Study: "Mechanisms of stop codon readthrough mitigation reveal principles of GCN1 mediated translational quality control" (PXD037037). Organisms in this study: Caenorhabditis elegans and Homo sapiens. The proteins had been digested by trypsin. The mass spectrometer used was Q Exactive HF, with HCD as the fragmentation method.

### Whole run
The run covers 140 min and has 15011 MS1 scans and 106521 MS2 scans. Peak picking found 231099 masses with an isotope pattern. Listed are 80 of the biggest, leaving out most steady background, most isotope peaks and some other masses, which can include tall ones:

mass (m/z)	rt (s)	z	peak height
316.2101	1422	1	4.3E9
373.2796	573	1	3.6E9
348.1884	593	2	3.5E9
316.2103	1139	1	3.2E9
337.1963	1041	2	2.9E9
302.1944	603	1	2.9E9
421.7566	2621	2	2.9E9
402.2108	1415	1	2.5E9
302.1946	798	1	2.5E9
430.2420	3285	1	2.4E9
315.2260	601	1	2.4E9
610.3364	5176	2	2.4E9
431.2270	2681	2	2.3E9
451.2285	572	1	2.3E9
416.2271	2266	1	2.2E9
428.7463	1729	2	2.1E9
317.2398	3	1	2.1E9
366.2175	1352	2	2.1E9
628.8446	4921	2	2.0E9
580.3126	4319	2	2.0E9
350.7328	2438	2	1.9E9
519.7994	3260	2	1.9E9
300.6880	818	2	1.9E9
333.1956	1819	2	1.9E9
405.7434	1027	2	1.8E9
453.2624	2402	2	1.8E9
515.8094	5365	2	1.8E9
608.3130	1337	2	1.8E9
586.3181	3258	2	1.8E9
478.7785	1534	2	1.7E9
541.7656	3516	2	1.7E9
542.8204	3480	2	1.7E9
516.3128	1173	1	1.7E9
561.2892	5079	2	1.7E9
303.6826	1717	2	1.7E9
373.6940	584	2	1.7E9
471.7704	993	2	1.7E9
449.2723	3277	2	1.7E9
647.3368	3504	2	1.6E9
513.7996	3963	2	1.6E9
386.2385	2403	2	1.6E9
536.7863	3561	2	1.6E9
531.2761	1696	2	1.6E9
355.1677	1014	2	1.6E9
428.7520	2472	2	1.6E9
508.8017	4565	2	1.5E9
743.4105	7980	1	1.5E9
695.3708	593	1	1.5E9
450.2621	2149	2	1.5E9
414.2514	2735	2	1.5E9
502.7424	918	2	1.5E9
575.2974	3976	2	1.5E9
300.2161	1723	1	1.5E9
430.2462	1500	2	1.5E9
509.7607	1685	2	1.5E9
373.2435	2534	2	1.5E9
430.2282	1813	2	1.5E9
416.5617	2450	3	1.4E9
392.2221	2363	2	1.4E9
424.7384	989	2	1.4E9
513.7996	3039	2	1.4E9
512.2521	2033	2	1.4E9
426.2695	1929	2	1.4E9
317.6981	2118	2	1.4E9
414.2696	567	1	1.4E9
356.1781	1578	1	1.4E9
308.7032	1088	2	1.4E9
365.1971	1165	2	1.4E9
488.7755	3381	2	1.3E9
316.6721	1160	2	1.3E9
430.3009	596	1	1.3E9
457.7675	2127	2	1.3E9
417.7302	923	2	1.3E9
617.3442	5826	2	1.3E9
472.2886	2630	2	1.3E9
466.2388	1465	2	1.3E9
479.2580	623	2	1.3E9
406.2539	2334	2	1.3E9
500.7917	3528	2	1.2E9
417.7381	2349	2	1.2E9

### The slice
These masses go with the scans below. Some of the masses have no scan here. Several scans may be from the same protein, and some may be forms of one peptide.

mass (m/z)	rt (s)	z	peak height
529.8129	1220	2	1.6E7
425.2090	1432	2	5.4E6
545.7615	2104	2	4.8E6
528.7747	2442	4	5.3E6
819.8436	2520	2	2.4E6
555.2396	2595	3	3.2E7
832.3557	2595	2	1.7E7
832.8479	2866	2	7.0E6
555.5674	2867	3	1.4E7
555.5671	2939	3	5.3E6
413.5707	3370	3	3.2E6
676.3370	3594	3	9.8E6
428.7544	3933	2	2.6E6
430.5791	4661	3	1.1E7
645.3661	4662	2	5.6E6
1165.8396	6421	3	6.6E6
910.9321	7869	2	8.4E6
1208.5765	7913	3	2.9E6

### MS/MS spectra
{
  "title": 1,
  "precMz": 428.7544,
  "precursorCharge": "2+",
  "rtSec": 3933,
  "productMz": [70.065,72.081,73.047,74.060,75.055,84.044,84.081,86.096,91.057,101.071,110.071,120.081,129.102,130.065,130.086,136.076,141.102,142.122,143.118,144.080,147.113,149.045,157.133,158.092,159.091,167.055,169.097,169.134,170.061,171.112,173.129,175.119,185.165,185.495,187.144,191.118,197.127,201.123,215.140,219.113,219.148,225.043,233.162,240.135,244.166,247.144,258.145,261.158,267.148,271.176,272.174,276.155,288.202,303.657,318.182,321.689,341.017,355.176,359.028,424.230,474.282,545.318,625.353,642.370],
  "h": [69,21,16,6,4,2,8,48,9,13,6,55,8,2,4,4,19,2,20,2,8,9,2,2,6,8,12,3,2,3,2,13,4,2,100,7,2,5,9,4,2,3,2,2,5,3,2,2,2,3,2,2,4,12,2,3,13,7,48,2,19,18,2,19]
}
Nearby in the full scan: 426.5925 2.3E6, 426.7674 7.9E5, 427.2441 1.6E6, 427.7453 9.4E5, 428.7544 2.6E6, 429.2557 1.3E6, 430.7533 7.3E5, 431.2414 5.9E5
Fragment matches: 70.07: Imm-P; 74.06: a1; 86.10: Imm-L/I; 141.10: internal-PA-CO; 158.09: y1-NH3; 159.09: Imm-W; 169.10: internal-PA; 175.12: y1; 187.14: a2; 197.13: b2-H2O; 215.14: b2; 271.18: y2-NH3; 288.20: y2; 321.69: y5^2+; 355.18: internal-PAW; 474.28: y3; 545.32: y4; 642.37: y5
Best candidate: TLPAWIR
Reliability: firm

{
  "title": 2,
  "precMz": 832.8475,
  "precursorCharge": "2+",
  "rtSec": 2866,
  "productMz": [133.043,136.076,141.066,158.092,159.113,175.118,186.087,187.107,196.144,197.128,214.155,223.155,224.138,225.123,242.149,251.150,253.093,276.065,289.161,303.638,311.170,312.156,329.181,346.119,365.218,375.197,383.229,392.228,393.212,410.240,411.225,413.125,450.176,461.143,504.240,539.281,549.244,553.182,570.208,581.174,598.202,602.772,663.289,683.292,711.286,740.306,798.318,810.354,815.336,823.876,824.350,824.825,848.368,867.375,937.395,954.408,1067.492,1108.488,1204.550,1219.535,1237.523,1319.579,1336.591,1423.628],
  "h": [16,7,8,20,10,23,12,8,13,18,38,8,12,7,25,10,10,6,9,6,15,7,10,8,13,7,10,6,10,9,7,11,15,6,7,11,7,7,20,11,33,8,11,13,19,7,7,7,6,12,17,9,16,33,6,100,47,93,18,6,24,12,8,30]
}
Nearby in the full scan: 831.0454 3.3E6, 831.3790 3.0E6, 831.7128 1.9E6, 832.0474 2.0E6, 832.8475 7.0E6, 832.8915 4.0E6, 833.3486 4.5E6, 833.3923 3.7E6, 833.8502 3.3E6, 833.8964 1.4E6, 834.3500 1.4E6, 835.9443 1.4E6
Fragment matches: 133.04: Imm-C(cam); 158.09: a2; 175.12: y1; 186.09: b2; 223.16: internal-HL-CO; 251.15: internal-HL; 253.09: internal-DH; 276.07: internal-C[+57.0215]D; 346.12: b3; 413.13: internal-C[+57.0215]DH; 450.18: y3; 461.14: b4; 549.24: y4; 570.21: a5; 581.17: b5-NH3; 598.20: b5; 663.29: y5; 683.29: a6; 711.29: b6; 740.31: y12^2+; 798.32: b7; 810.35: y6; 867.38: y7; 954.41: y8; 1067.49: y9; 1204.55: y10; 1319.58: y11
Best candidate: NAC[+57.0215]DHLSGFNVC[+57.0215]N[+0.9840]R
Reliability: firm

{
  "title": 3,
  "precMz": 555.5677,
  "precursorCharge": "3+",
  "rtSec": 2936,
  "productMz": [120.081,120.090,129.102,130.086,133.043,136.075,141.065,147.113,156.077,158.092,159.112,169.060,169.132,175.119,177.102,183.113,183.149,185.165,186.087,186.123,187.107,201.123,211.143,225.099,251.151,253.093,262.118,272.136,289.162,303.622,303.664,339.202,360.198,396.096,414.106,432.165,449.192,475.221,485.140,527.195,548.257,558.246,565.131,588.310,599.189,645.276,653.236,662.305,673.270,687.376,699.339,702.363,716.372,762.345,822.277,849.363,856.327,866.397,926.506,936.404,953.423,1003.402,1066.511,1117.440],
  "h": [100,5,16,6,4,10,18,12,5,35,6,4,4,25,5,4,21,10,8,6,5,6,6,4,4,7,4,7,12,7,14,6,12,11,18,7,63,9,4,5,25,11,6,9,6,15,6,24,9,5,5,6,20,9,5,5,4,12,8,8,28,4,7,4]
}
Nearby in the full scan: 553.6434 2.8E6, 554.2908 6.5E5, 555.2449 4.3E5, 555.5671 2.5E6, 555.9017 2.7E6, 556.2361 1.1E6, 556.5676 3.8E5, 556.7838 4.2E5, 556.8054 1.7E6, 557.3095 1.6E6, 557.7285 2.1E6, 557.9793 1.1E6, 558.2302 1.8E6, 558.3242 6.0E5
Fragment matches: 120.08: Imm-F; 133.04: Imm-C(cam); 158.09: y1-NH3; 169.06: b2-H2O; 175.12: y1; 183.11: internal-LS-H2O; 201.12: internal-LS; 225.10: y3^2+; 251.15: internal-HL; 253.09: internal-DH; 262.12: internal-FN; 272.14: y2-NH3; 289.16: y2; 432.17: y3-NH3; 449.19: y3; 548.26: y4; 599.19: b5; 645.28: y5-NH3; 662.31: y5; 849.36: y7-NH3; 856.33: b8; 866.40: y7; 936.40: y8-NH3; 953.42: y8; 1003.40: b9; 1066.51: y9; 1117.44: b10
Best candidate: N[+0.9840]AC[+57.0215]DHLSGFNVC[+57.0215]NR
Reliability: tentative

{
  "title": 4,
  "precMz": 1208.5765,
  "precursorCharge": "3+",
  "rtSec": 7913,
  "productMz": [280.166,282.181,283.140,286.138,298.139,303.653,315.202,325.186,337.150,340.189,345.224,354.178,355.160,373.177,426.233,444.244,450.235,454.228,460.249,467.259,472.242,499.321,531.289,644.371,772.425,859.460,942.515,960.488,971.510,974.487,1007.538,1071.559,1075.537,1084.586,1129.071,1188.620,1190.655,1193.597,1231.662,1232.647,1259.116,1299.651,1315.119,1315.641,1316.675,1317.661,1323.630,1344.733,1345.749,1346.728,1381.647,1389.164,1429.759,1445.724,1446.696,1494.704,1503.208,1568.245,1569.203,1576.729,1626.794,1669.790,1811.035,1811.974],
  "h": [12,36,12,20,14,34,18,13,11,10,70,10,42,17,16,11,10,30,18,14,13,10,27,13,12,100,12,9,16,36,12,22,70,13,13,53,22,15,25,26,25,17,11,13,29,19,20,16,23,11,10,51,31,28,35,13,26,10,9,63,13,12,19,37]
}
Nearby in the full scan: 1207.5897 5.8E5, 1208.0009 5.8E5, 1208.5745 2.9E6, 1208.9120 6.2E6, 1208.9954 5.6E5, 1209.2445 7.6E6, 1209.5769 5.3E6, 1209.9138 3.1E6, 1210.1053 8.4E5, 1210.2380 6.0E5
Fragment matches: 286.14: b3; 345.22: y3; 355.16: b4-H2O; 444.24: a5; 454.23: b5-H2O; 460.25: y4; 472.24: b5; 531.29: y5; 644.37: y6; 772.43: y7; 859.46: y8; 942.52: y17^2+; 974.49: y9; 1071.56: y19^2+; 1075.54: y10; 1129.07: y20^2+; 1188.62: y11; 1193.60: y21^2+; 1259.12: y22^2+; 1299.65: y12-NH3; 1315.12: y23-NH3^2+; 1316.68: y12; 1323.63: y23^2+; 1389.16: y24^2+; 1429.76: y13; 1494.70: y26-NH3^2+; 1503.21: y26^2+; 1568.25: y27-NH3^2+; 1576.73: y27^2+; 1669.79: y29^2+
Best candidate: GVESVFDIMEMEDEERNALLQLTDSQIADVAR
Reliability: firm

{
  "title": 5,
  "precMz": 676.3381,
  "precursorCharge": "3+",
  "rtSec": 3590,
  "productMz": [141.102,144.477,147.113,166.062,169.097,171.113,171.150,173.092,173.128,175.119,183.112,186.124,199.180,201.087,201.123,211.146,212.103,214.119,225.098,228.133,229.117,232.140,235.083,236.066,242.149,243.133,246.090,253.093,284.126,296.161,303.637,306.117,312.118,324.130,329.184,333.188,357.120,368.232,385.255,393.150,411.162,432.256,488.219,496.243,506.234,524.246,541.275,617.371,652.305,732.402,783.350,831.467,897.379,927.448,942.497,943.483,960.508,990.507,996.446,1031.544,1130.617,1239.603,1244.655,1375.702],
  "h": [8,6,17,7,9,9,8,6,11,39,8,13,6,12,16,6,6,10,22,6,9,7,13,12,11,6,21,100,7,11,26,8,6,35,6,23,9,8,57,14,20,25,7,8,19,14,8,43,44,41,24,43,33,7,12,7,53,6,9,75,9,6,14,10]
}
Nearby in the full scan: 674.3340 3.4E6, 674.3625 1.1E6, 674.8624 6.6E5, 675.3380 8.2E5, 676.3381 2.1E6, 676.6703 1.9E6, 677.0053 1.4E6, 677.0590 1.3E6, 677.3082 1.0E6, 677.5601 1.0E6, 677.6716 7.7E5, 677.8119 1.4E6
Fragment matches: 171.11: internal-VA; 173.09: internal-AE-CO; 173.13: internal-SI-CO; 175.12: y1; 183.11: internal-SI-H2O; 186.12: internal-NV-CO; 201.09: internal-AE; 201.12: internal-SI; 214.12: internal-NV; 225.10: a2; 229.12: internal-EV; 232.14: y2; 235.08: b2-H2O; 242.15: internal-IQ; 246.09: internal-MN; 253.09: b2; 306.12: b3-H2O; 324.13: b3; 329.18: internal-SIQ; 333.19: y3; 393.15: b4-H2O; 411.16: b4; 432.26: y4; 506.23: b5-H2O; 524.25: b5; 617.37: y5; 652.31: b6; 732.40: y6; 783.35: b7; 831.47: y7; 897.38: b8; 942.50: y8-H2O; 943.48: y8-NH3; 960.51: y8; 996.45: b9; 1031.54: y9; 1130.62: y10; 1244.66: y11; 1375.70: y12
Best candidate: DHASIQMNVAEVDK[+57.0215]VTGR
Reliability: good

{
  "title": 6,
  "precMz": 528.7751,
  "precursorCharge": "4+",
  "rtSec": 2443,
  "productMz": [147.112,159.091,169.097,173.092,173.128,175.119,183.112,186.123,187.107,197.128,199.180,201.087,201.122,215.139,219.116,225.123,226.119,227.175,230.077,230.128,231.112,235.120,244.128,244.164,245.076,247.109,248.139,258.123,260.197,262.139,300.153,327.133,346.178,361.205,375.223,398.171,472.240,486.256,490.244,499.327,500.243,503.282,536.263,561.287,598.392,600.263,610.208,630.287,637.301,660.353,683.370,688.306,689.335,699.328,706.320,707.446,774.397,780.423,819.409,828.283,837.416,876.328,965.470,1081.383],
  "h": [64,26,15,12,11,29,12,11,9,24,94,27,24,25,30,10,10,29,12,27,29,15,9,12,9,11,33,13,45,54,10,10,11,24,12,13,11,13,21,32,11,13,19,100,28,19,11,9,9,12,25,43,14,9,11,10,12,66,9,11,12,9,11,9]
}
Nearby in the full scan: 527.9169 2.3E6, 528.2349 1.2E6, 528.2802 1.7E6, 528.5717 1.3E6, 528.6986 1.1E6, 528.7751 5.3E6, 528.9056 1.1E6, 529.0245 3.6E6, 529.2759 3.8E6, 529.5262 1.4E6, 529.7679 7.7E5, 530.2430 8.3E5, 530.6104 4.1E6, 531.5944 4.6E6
Fragment matches: -
Best candidate: unidentified

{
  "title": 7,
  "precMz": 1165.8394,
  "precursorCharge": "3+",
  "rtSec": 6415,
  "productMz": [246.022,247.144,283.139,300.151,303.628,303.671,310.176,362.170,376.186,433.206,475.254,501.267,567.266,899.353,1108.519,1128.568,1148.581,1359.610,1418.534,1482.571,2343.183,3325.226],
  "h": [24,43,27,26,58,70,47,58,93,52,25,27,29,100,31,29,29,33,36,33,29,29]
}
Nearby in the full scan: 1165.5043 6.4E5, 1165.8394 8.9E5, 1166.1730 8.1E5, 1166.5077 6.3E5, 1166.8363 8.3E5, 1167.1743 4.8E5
Fragment matches: 310.18: y2; 362.17: internal-DFV; 376.19: b3; 433.21: internal-DFVA; 475.25: b4; 899.35: y7
Best candidate: LDFVAPATGAHNYTLYFMSDAYM[+15.9949]GC[+57.0215]DQEYK at M+1
Reliability: tentative
Also possible: LDFVAPATGAHNYTLYFM[+15.9949]SDAYMGC[+57.0215]DQEYK at M+1 (speculative)
Too few site-determining ions to place the modification firmly.

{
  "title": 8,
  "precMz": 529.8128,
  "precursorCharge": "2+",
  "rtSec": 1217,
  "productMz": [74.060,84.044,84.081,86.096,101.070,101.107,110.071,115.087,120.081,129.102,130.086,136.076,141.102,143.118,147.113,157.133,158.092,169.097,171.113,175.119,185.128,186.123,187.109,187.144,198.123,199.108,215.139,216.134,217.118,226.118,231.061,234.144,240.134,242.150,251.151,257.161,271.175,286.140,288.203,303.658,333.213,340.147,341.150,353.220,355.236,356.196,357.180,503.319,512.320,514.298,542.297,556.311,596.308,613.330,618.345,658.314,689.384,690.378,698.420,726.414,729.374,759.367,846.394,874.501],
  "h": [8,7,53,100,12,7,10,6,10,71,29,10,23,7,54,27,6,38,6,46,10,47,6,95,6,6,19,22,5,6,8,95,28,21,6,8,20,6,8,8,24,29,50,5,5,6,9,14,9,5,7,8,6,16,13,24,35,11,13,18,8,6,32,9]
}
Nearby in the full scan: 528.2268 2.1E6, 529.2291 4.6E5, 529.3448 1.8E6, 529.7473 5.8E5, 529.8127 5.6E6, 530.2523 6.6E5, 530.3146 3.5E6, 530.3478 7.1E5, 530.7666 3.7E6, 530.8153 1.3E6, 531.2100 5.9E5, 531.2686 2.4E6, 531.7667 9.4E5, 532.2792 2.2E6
Fragment matches: 84.08: Imm-K-NH3; 86.10: Imm-L/I; 101.11: Imm-K; 129.10: y1-H2O; 130.09: y1-NH3; 147.11: y1; 157.13: a2; 185.13: b2; 216.13: y2-H2O; 217.12: y2-NH3; 234.14: y2; 286.14: internal-DGI; 333.21: y3; 353.22: b3-NH3; 503.32: y5; 556.31: b5; 596.31: b6-NH3; 613.33: b6; 618.35: y6; 689.38: y7; 698.42: a7; 726.41: b7; 874.50: y8
Best candidate: LAK[+57.0215]ADGIVSK
Reliability: fair
Also possible: [+57.0215]-LAKADGIVSK (speculative)
Too few site-determining ions to place the modification firmly.

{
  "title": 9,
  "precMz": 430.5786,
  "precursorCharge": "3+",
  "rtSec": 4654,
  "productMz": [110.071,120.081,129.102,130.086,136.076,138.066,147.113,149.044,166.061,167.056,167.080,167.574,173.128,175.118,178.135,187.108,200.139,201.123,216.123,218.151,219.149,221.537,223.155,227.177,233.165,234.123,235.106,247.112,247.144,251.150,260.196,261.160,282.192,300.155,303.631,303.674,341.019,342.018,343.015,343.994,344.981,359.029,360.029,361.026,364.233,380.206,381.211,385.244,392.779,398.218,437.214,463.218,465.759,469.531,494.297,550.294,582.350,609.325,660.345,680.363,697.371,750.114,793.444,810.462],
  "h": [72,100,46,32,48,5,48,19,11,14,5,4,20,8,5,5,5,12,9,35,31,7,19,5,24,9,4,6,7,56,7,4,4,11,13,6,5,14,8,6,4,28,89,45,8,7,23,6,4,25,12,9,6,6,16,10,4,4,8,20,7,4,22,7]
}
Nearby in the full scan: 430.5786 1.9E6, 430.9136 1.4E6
Fragment matches: 110.07: Imm-H; 120.08: Imm-F; 129.10: y1-H2O; 130.09: y1-NH3; 136.08: Imm-Y; 147.11: y1; 200.14: y2-H2O; 201.12: y2-NH3; 218.15: y2; 219.15: a2; 223.16: internal-LH-CO; 233.17: internal-FL-CO; 235.11: internal-YA; 247.14: b2; 251.15: internal-LH; 261.16: internal-FL; 300.16: internal-LAD; 364.23: internal-LHL; 381.21: y3; 398.22: internal-FLH; 437.21: internal-HLAD; 463.22: internal-ADIY; 465.76: y8^2+; 494.30: y4; 609.33: y5; 680.36: y6; 793.44: y7
Best candidate: VFLHLADIYAK
Reliability: firm

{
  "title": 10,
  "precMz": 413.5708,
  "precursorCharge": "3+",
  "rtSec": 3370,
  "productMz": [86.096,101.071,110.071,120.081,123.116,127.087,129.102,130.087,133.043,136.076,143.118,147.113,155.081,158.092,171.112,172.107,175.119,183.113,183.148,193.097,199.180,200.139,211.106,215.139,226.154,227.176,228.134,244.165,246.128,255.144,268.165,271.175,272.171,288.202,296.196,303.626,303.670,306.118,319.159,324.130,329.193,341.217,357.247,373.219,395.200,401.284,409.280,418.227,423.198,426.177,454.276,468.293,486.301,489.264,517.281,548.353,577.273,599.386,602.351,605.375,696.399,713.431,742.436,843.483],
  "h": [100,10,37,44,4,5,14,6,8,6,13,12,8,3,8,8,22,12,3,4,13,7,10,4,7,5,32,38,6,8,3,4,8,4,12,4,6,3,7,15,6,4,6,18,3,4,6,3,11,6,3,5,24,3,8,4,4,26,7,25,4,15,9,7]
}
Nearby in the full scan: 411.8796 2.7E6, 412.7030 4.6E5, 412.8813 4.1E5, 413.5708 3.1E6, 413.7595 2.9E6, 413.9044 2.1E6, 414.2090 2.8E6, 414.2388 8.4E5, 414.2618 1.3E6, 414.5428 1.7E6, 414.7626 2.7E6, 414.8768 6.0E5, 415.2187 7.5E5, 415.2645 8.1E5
Fragment matches: 86.10: Imm-L/I; 101.07: Imm-Q; 110.07: Imm-H; 120.08: Imm-F; 127.09: a2; 155.08: b2; 158.09: y1-NH3; 175.12: y1; 268.17: b3; 271.18: y2-NH3; 288.20: y2; 401.28: y3; 548.35: y4; 605.38: y5; 742.44: y6; 843.48: y7
Best candidate: PGLQTHGFIIR
Reliability: firm

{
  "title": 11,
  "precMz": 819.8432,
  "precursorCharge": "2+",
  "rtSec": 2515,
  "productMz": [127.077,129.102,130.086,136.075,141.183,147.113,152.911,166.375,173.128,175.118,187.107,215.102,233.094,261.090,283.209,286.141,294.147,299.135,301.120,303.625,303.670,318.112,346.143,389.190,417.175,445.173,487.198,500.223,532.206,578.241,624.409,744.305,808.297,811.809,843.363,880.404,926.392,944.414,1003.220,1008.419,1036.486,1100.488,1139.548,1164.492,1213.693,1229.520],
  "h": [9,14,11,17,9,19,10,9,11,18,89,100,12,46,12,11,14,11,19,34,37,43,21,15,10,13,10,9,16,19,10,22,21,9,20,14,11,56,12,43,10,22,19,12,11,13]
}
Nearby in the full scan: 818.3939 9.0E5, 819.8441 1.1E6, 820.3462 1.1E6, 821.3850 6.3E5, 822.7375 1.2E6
Fragment matches: 129.10: y1-H2O; 130.09: y1-NH3; 147.11: y1; 187.11: a2; 215.10: b2; 286.14: internal-EGV; 294.15: y2; 318.11: internal-MEG; 346.14: b3; 532.21: b5; 578.24: y4; 808.30: y6; 843.36: y7-CH4SO; 944.41: y8-CH4SO; 1008.42: y8; 1164.49: y10
Best candidate: DVMEGVTVDDHM[+15.9949]M[+15.9949]K
Reliability: firm

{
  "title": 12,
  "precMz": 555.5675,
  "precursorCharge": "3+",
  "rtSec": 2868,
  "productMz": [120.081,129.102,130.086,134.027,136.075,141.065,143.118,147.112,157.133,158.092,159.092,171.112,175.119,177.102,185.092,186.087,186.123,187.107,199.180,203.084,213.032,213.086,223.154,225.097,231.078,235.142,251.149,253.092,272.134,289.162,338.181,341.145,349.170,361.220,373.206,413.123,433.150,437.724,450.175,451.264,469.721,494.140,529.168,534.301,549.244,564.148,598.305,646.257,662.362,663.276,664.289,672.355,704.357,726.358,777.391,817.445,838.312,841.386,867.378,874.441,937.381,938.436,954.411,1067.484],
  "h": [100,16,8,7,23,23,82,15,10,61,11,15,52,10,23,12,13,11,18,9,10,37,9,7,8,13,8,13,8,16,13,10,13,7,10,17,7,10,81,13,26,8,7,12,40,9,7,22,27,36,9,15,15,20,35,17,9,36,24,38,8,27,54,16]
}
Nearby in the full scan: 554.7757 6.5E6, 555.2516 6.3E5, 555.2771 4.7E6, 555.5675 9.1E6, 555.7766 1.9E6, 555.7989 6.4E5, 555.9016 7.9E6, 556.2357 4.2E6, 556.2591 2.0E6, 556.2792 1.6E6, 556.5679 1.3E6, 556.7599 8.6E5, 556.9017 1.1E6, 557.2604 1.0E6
Same neutral mass as scan 2, at another charge and at about the same time. Shared peaks include that scan's b2, y1, y3, y4, y7, y8 and y9.
Fragment matches: 120.08: Imm-F; 158.09: a2; 175.12: y1; 186.09: b2; 272.13: y2-H2O; 338.18: internal-HLS; 413.12: internal-C[+57.0215]DH; 433.15: y3-NH3; 450.18: y3; 549.24: y4; 646.26: y5-NH3; 838.31: b8-NH3; 867.38: y7; 937.38: y8-NH3; 954.41: y8; 1067.48: y9
Best candidate: NAC[+57.0215]DHLSGFNVC[+57.0215]N[+0.9840]R
Reliability: firm

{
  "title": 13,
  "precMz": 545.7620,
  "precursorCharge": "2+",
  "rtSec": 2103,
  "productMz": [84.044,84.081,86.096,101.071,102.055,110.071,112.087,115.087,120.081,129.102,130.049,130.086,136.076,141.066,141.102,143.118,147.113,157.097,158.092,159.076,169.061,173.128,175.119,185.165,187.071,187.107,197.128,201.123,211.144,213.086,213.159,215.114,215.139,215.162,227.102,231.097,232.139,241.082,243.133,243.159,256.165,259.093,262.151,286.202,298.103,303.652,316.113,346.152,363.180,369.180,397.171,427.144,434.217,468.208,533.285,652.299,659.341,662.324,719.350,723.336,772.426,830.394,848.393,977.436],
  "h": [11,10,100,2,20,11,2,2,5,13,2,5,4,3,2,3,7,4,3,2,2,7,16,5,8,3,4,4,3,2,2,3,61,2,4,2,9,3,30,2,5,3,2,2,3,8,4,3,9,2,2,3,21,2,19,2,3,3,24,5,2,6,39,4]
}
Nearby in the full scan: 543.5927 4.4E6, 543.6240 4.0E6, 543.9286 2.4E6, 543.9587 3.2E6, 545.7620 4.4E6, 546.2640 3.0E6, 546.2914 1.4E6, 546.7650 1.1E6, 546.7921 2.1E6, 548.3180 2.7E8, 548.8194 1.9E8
Fragment matches: 84.04: Imm-E-H2O; 86.10: Imm-L/I; 102.06: Imm-E; 112.09: Imm-R-NH3; 158.09: y1-NH3; 159.08: internal-EG-CO; 169.06: internal-EG-H2O; 175.12: y1; 187.07: internal-EG; 215.11: y2-NH3; 215.14: a2; 231.10: internal-EE-CO; 232.14: y2; 241.08: internal-EE-H2O; 243.13: b2; 259.09: internal-EE; 298.10: internal-EEG-H2O; 316.11: internal-EEG; 346.15: y3-NH3; 363.18: y3; 434.22: y4; 533.29: y5; 662.32: y6; 719.35: y7; 848.39: y8; 977.44: y9
Best candidate: LEEGEVAMGR
Reliability: firm

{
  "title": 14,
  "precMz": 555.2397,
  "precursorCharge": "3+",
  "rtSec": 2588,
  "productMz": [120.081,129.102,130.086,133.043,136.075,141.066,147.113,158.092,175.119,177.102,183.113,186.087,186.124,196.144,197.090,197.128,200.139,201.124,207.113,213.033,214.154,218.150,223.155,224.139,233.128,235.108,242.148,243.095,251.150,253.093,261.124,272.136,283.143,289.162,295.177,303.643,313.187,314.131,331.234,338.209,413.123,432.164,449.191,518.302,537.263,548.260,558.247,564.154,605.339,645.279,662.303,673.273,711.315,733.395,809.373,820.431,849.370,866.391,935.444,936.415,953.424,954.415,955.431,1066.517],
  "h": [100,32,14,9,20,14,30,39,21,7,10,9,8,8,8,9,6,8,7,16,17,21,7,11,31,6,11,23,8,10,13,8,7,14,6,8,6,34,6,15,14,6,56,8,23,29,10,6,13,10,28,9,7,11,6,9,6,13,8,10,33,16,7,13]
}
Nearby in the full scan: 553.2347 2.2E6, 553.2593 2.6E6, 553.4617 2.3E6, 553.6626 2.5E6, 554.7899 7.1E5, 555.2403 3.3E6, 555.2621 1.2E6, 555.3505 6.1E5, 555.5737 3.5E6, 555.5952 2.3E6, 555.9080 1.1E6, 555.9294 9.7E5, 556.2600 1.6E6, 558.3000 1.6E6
Against scan 2, the neutral mass is about 0.98 Da lighter. Recurring here: that scan's b2 and y1. Moved by the same mass: that scan's y3 to 449.19, y4 to 548.26, y5 to 662.30, y6 to 809.37, y7 to 866.39.
Fragment matches: 120.08: Imm-F; 133.04: Imm-C(cam); 158.09: a2; 175.12: y1; 183.11: internal-LS-H2O; 186.09: b2; 201.12: internal-LS; 223.16: internal-HL-CO; 251.15: internal-HL; 253.09: internal-DH; 272.14: y2-NH3; 289.16: y2; 413.12: internal-C[+57.0215]DH; 432.16: y3-NH3; 449.19: y3; 548.26: y4; 645.28: y5-NH3; 662.30: y5; 809.37: y6; 849.37: y7-NH3; 866.39: y7; 953.42: y8; 1066.52: y9
Best candidate: NAC[+57.0215]DHLSGFNVC[+57.0215]NR
Reliability: firm

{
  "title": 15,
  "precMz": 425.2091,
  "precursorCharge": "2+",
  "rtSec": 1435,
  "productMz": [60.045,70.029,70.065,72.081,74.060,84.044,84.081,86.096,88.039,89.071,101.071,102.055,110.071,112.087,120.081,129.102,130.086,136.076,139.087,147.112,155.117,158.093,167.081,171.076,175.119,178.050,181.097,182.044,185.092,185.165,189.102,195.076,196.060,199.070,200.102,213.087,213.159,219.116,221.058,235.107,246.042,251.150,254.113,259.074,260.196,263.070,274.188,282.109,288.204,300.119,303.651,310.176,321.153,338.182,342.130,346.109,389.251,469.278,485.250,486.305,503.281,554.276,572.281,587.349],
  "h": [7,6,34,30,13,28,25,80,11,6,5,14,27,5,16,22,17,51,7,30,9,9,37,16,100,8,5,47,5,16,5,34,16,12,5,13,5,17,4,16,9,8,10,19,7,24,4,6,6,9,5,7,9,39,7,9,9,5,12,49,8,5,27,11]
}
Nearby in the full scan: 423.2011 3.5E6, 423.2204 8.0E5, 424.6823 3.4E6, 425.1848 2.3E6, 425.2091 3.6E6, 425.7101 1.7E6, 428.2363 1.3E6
Fragment matches: 70.07: Imm-P; 74.06: Imm-T; 86.10: Imm-L/I; 88.04: a1; 112.09: Imm-R-NH3; 158.09: y1-NH3; 175.12: y1; 199.07: b2-CH4SO; 263.07: b2; 288.20: y2; 300.12: b3-CH4SO; 346.11: b3-H2O; 389.25: y3; 469.28: y4-NH3; 486.31: y4; 587.35: y5
Best candidate: DM[+15.9949]TPTIR
Reliability: firm

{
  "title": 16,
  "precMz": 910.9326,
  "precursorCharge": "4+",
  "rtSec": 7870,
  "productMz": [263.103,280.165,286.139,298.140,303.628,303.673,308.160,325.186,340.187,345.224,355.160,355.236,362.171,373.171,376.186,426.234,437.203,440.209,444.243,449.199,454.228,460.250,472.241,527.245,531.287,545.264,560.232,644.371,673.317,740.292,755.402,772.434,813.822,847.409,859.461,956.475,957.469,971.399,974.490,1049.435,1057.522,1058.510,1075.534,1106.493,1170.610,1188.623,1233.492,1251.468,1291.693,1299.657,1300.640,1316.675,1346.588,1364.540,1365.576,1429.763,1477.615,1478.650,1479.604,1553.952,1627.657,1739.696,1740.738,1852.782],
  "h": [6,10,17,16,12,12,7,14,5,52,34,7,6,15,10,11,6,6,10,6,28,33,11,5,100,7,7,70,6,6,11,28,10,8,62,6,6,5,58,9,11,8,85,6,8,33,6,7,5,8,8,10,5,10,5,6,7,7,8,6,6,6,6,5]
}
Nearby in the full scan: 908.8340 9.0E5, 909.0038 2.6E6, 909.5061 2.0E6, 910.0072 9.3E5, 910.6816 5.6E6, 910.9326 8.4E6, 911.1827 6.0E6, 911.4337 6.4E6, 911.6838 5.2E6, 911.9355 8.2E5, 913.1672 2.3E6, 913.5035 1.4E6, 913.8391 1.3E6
Fragment matches: 263.10: internal-FD; 286.14: b3; 345.22: y3; 355.16: b4-H2O; 355.24: internal-LLQ; 362.17: internal-VFD; 373.17: b4; 376.19: internal-FDI; 444.24: a5; 449.20: internal-SVFD; 454.23: b5-H2O; 460.25: y4; 472.24: b5; 531.29: y5; 644.37: y6; 755.40: y7-NH3; 772.43: y7; 847.41: b8; 859.46: y8; 956.48: y9-H2O; 957.47: y9-NH3; 974.49: y9; 1049.44: b18^2+; 1057.52: y10-H2O; 1058.51: y10-NH3; 1075.53: y10; 1170.61: y11-H2O; 1188.62: y11; 1299.66: y12-NH3; 1316.68: y12; 1365.58: b12-H2O; 1429.76: y13; 1627.66: b14
Best candidate: GVESVFDIMEM[+15.9949]EDEERNALLQLTDSQIADVAR at M+1
Reliability: tentative
Also possible: GVESVFDIM[+15.9949]EMEDEERNALLQLTDSQIADVAR at M+1 (tentative)
Too few site-determining ions to place the modification firmly.

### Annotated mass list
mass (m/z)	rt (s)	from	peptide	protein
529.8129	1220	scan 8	LAK[+57.0215]ADGIVSK (site uncertain)	RPS21
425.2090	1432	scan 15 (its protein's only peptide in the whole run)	DM[+15.9949]TPTIR	EBAG9 (rests on one peptide)
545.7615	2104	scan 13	LEEGEVAMGR	PDCD11
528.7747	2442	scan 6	unknown	-
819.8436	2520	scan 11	DVMEGVTVDDHM[+15.9949]M[+15.9949]K	ZNF326
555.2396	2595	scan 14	NAC[+57.0215]DHLSGFNVC[+57.0215]NR	SF3B6
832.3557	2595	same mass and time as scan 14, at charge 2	NAC[+57.0215]DHLSGFNVC[+57.0215]NR	SF3B6
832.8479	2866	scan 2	NAC[+57.0215]DHLSGFNVC[+57.0215]N[+0.9840]R	SF3B6
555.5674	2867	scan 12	NAC[+57.0215]DHLSGFNVC[+57.0215]N[+0.9840]R	SF3B6
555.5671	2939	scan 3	N[+0.9840]AC[+57.0215]DHLSGFNVC[+57.0215]NR (uncertain)	SF3B6, if the peptide is right
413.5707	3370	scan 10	PGLQTHGFIIR	PDCD11
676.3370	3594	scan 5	DHASIQMNVAEVDK[+57.0215]VTGR	RPS21
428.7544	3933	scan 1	TLPAWIR	PNISR
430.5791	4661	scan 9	VFLHLADIYAK	PDCD11
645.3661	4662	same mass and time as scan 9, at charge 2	VFLHLADIYAK	PDCD11
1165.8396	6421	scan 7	LDFVAPATGAHNYTLYFMSDAYM[+15.9949]GC[+57.0215]DQEYK at M+1 (only a guess)	SNRNP200, if the peptide is right
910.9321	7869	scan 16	GVESVFDIMEM[+15.9949]EDEERNALLQLTDSQIADVAR at M+1 (site uncertain)	SNRNP200
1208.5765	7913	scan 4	GVESVFDIMEMEDEERNALLQLTDSQIADVAR	SNRNP200

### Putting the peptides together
- Scans 5 and 8: 2 peptides of Small ribosomal subunit protein eS21 (RPS21, P63220, Homo sapiens). These scans cover residues 28-45 and 72-81 of its 83 residues.
- Scans 9, 10 and 13: 3 peptides of Protein RRP5 homolog (PDCD11, Q14690, Homo sapiens). These scans cover residues 541-551, 1227-1236 and 1693-1703 of its 1871 residues.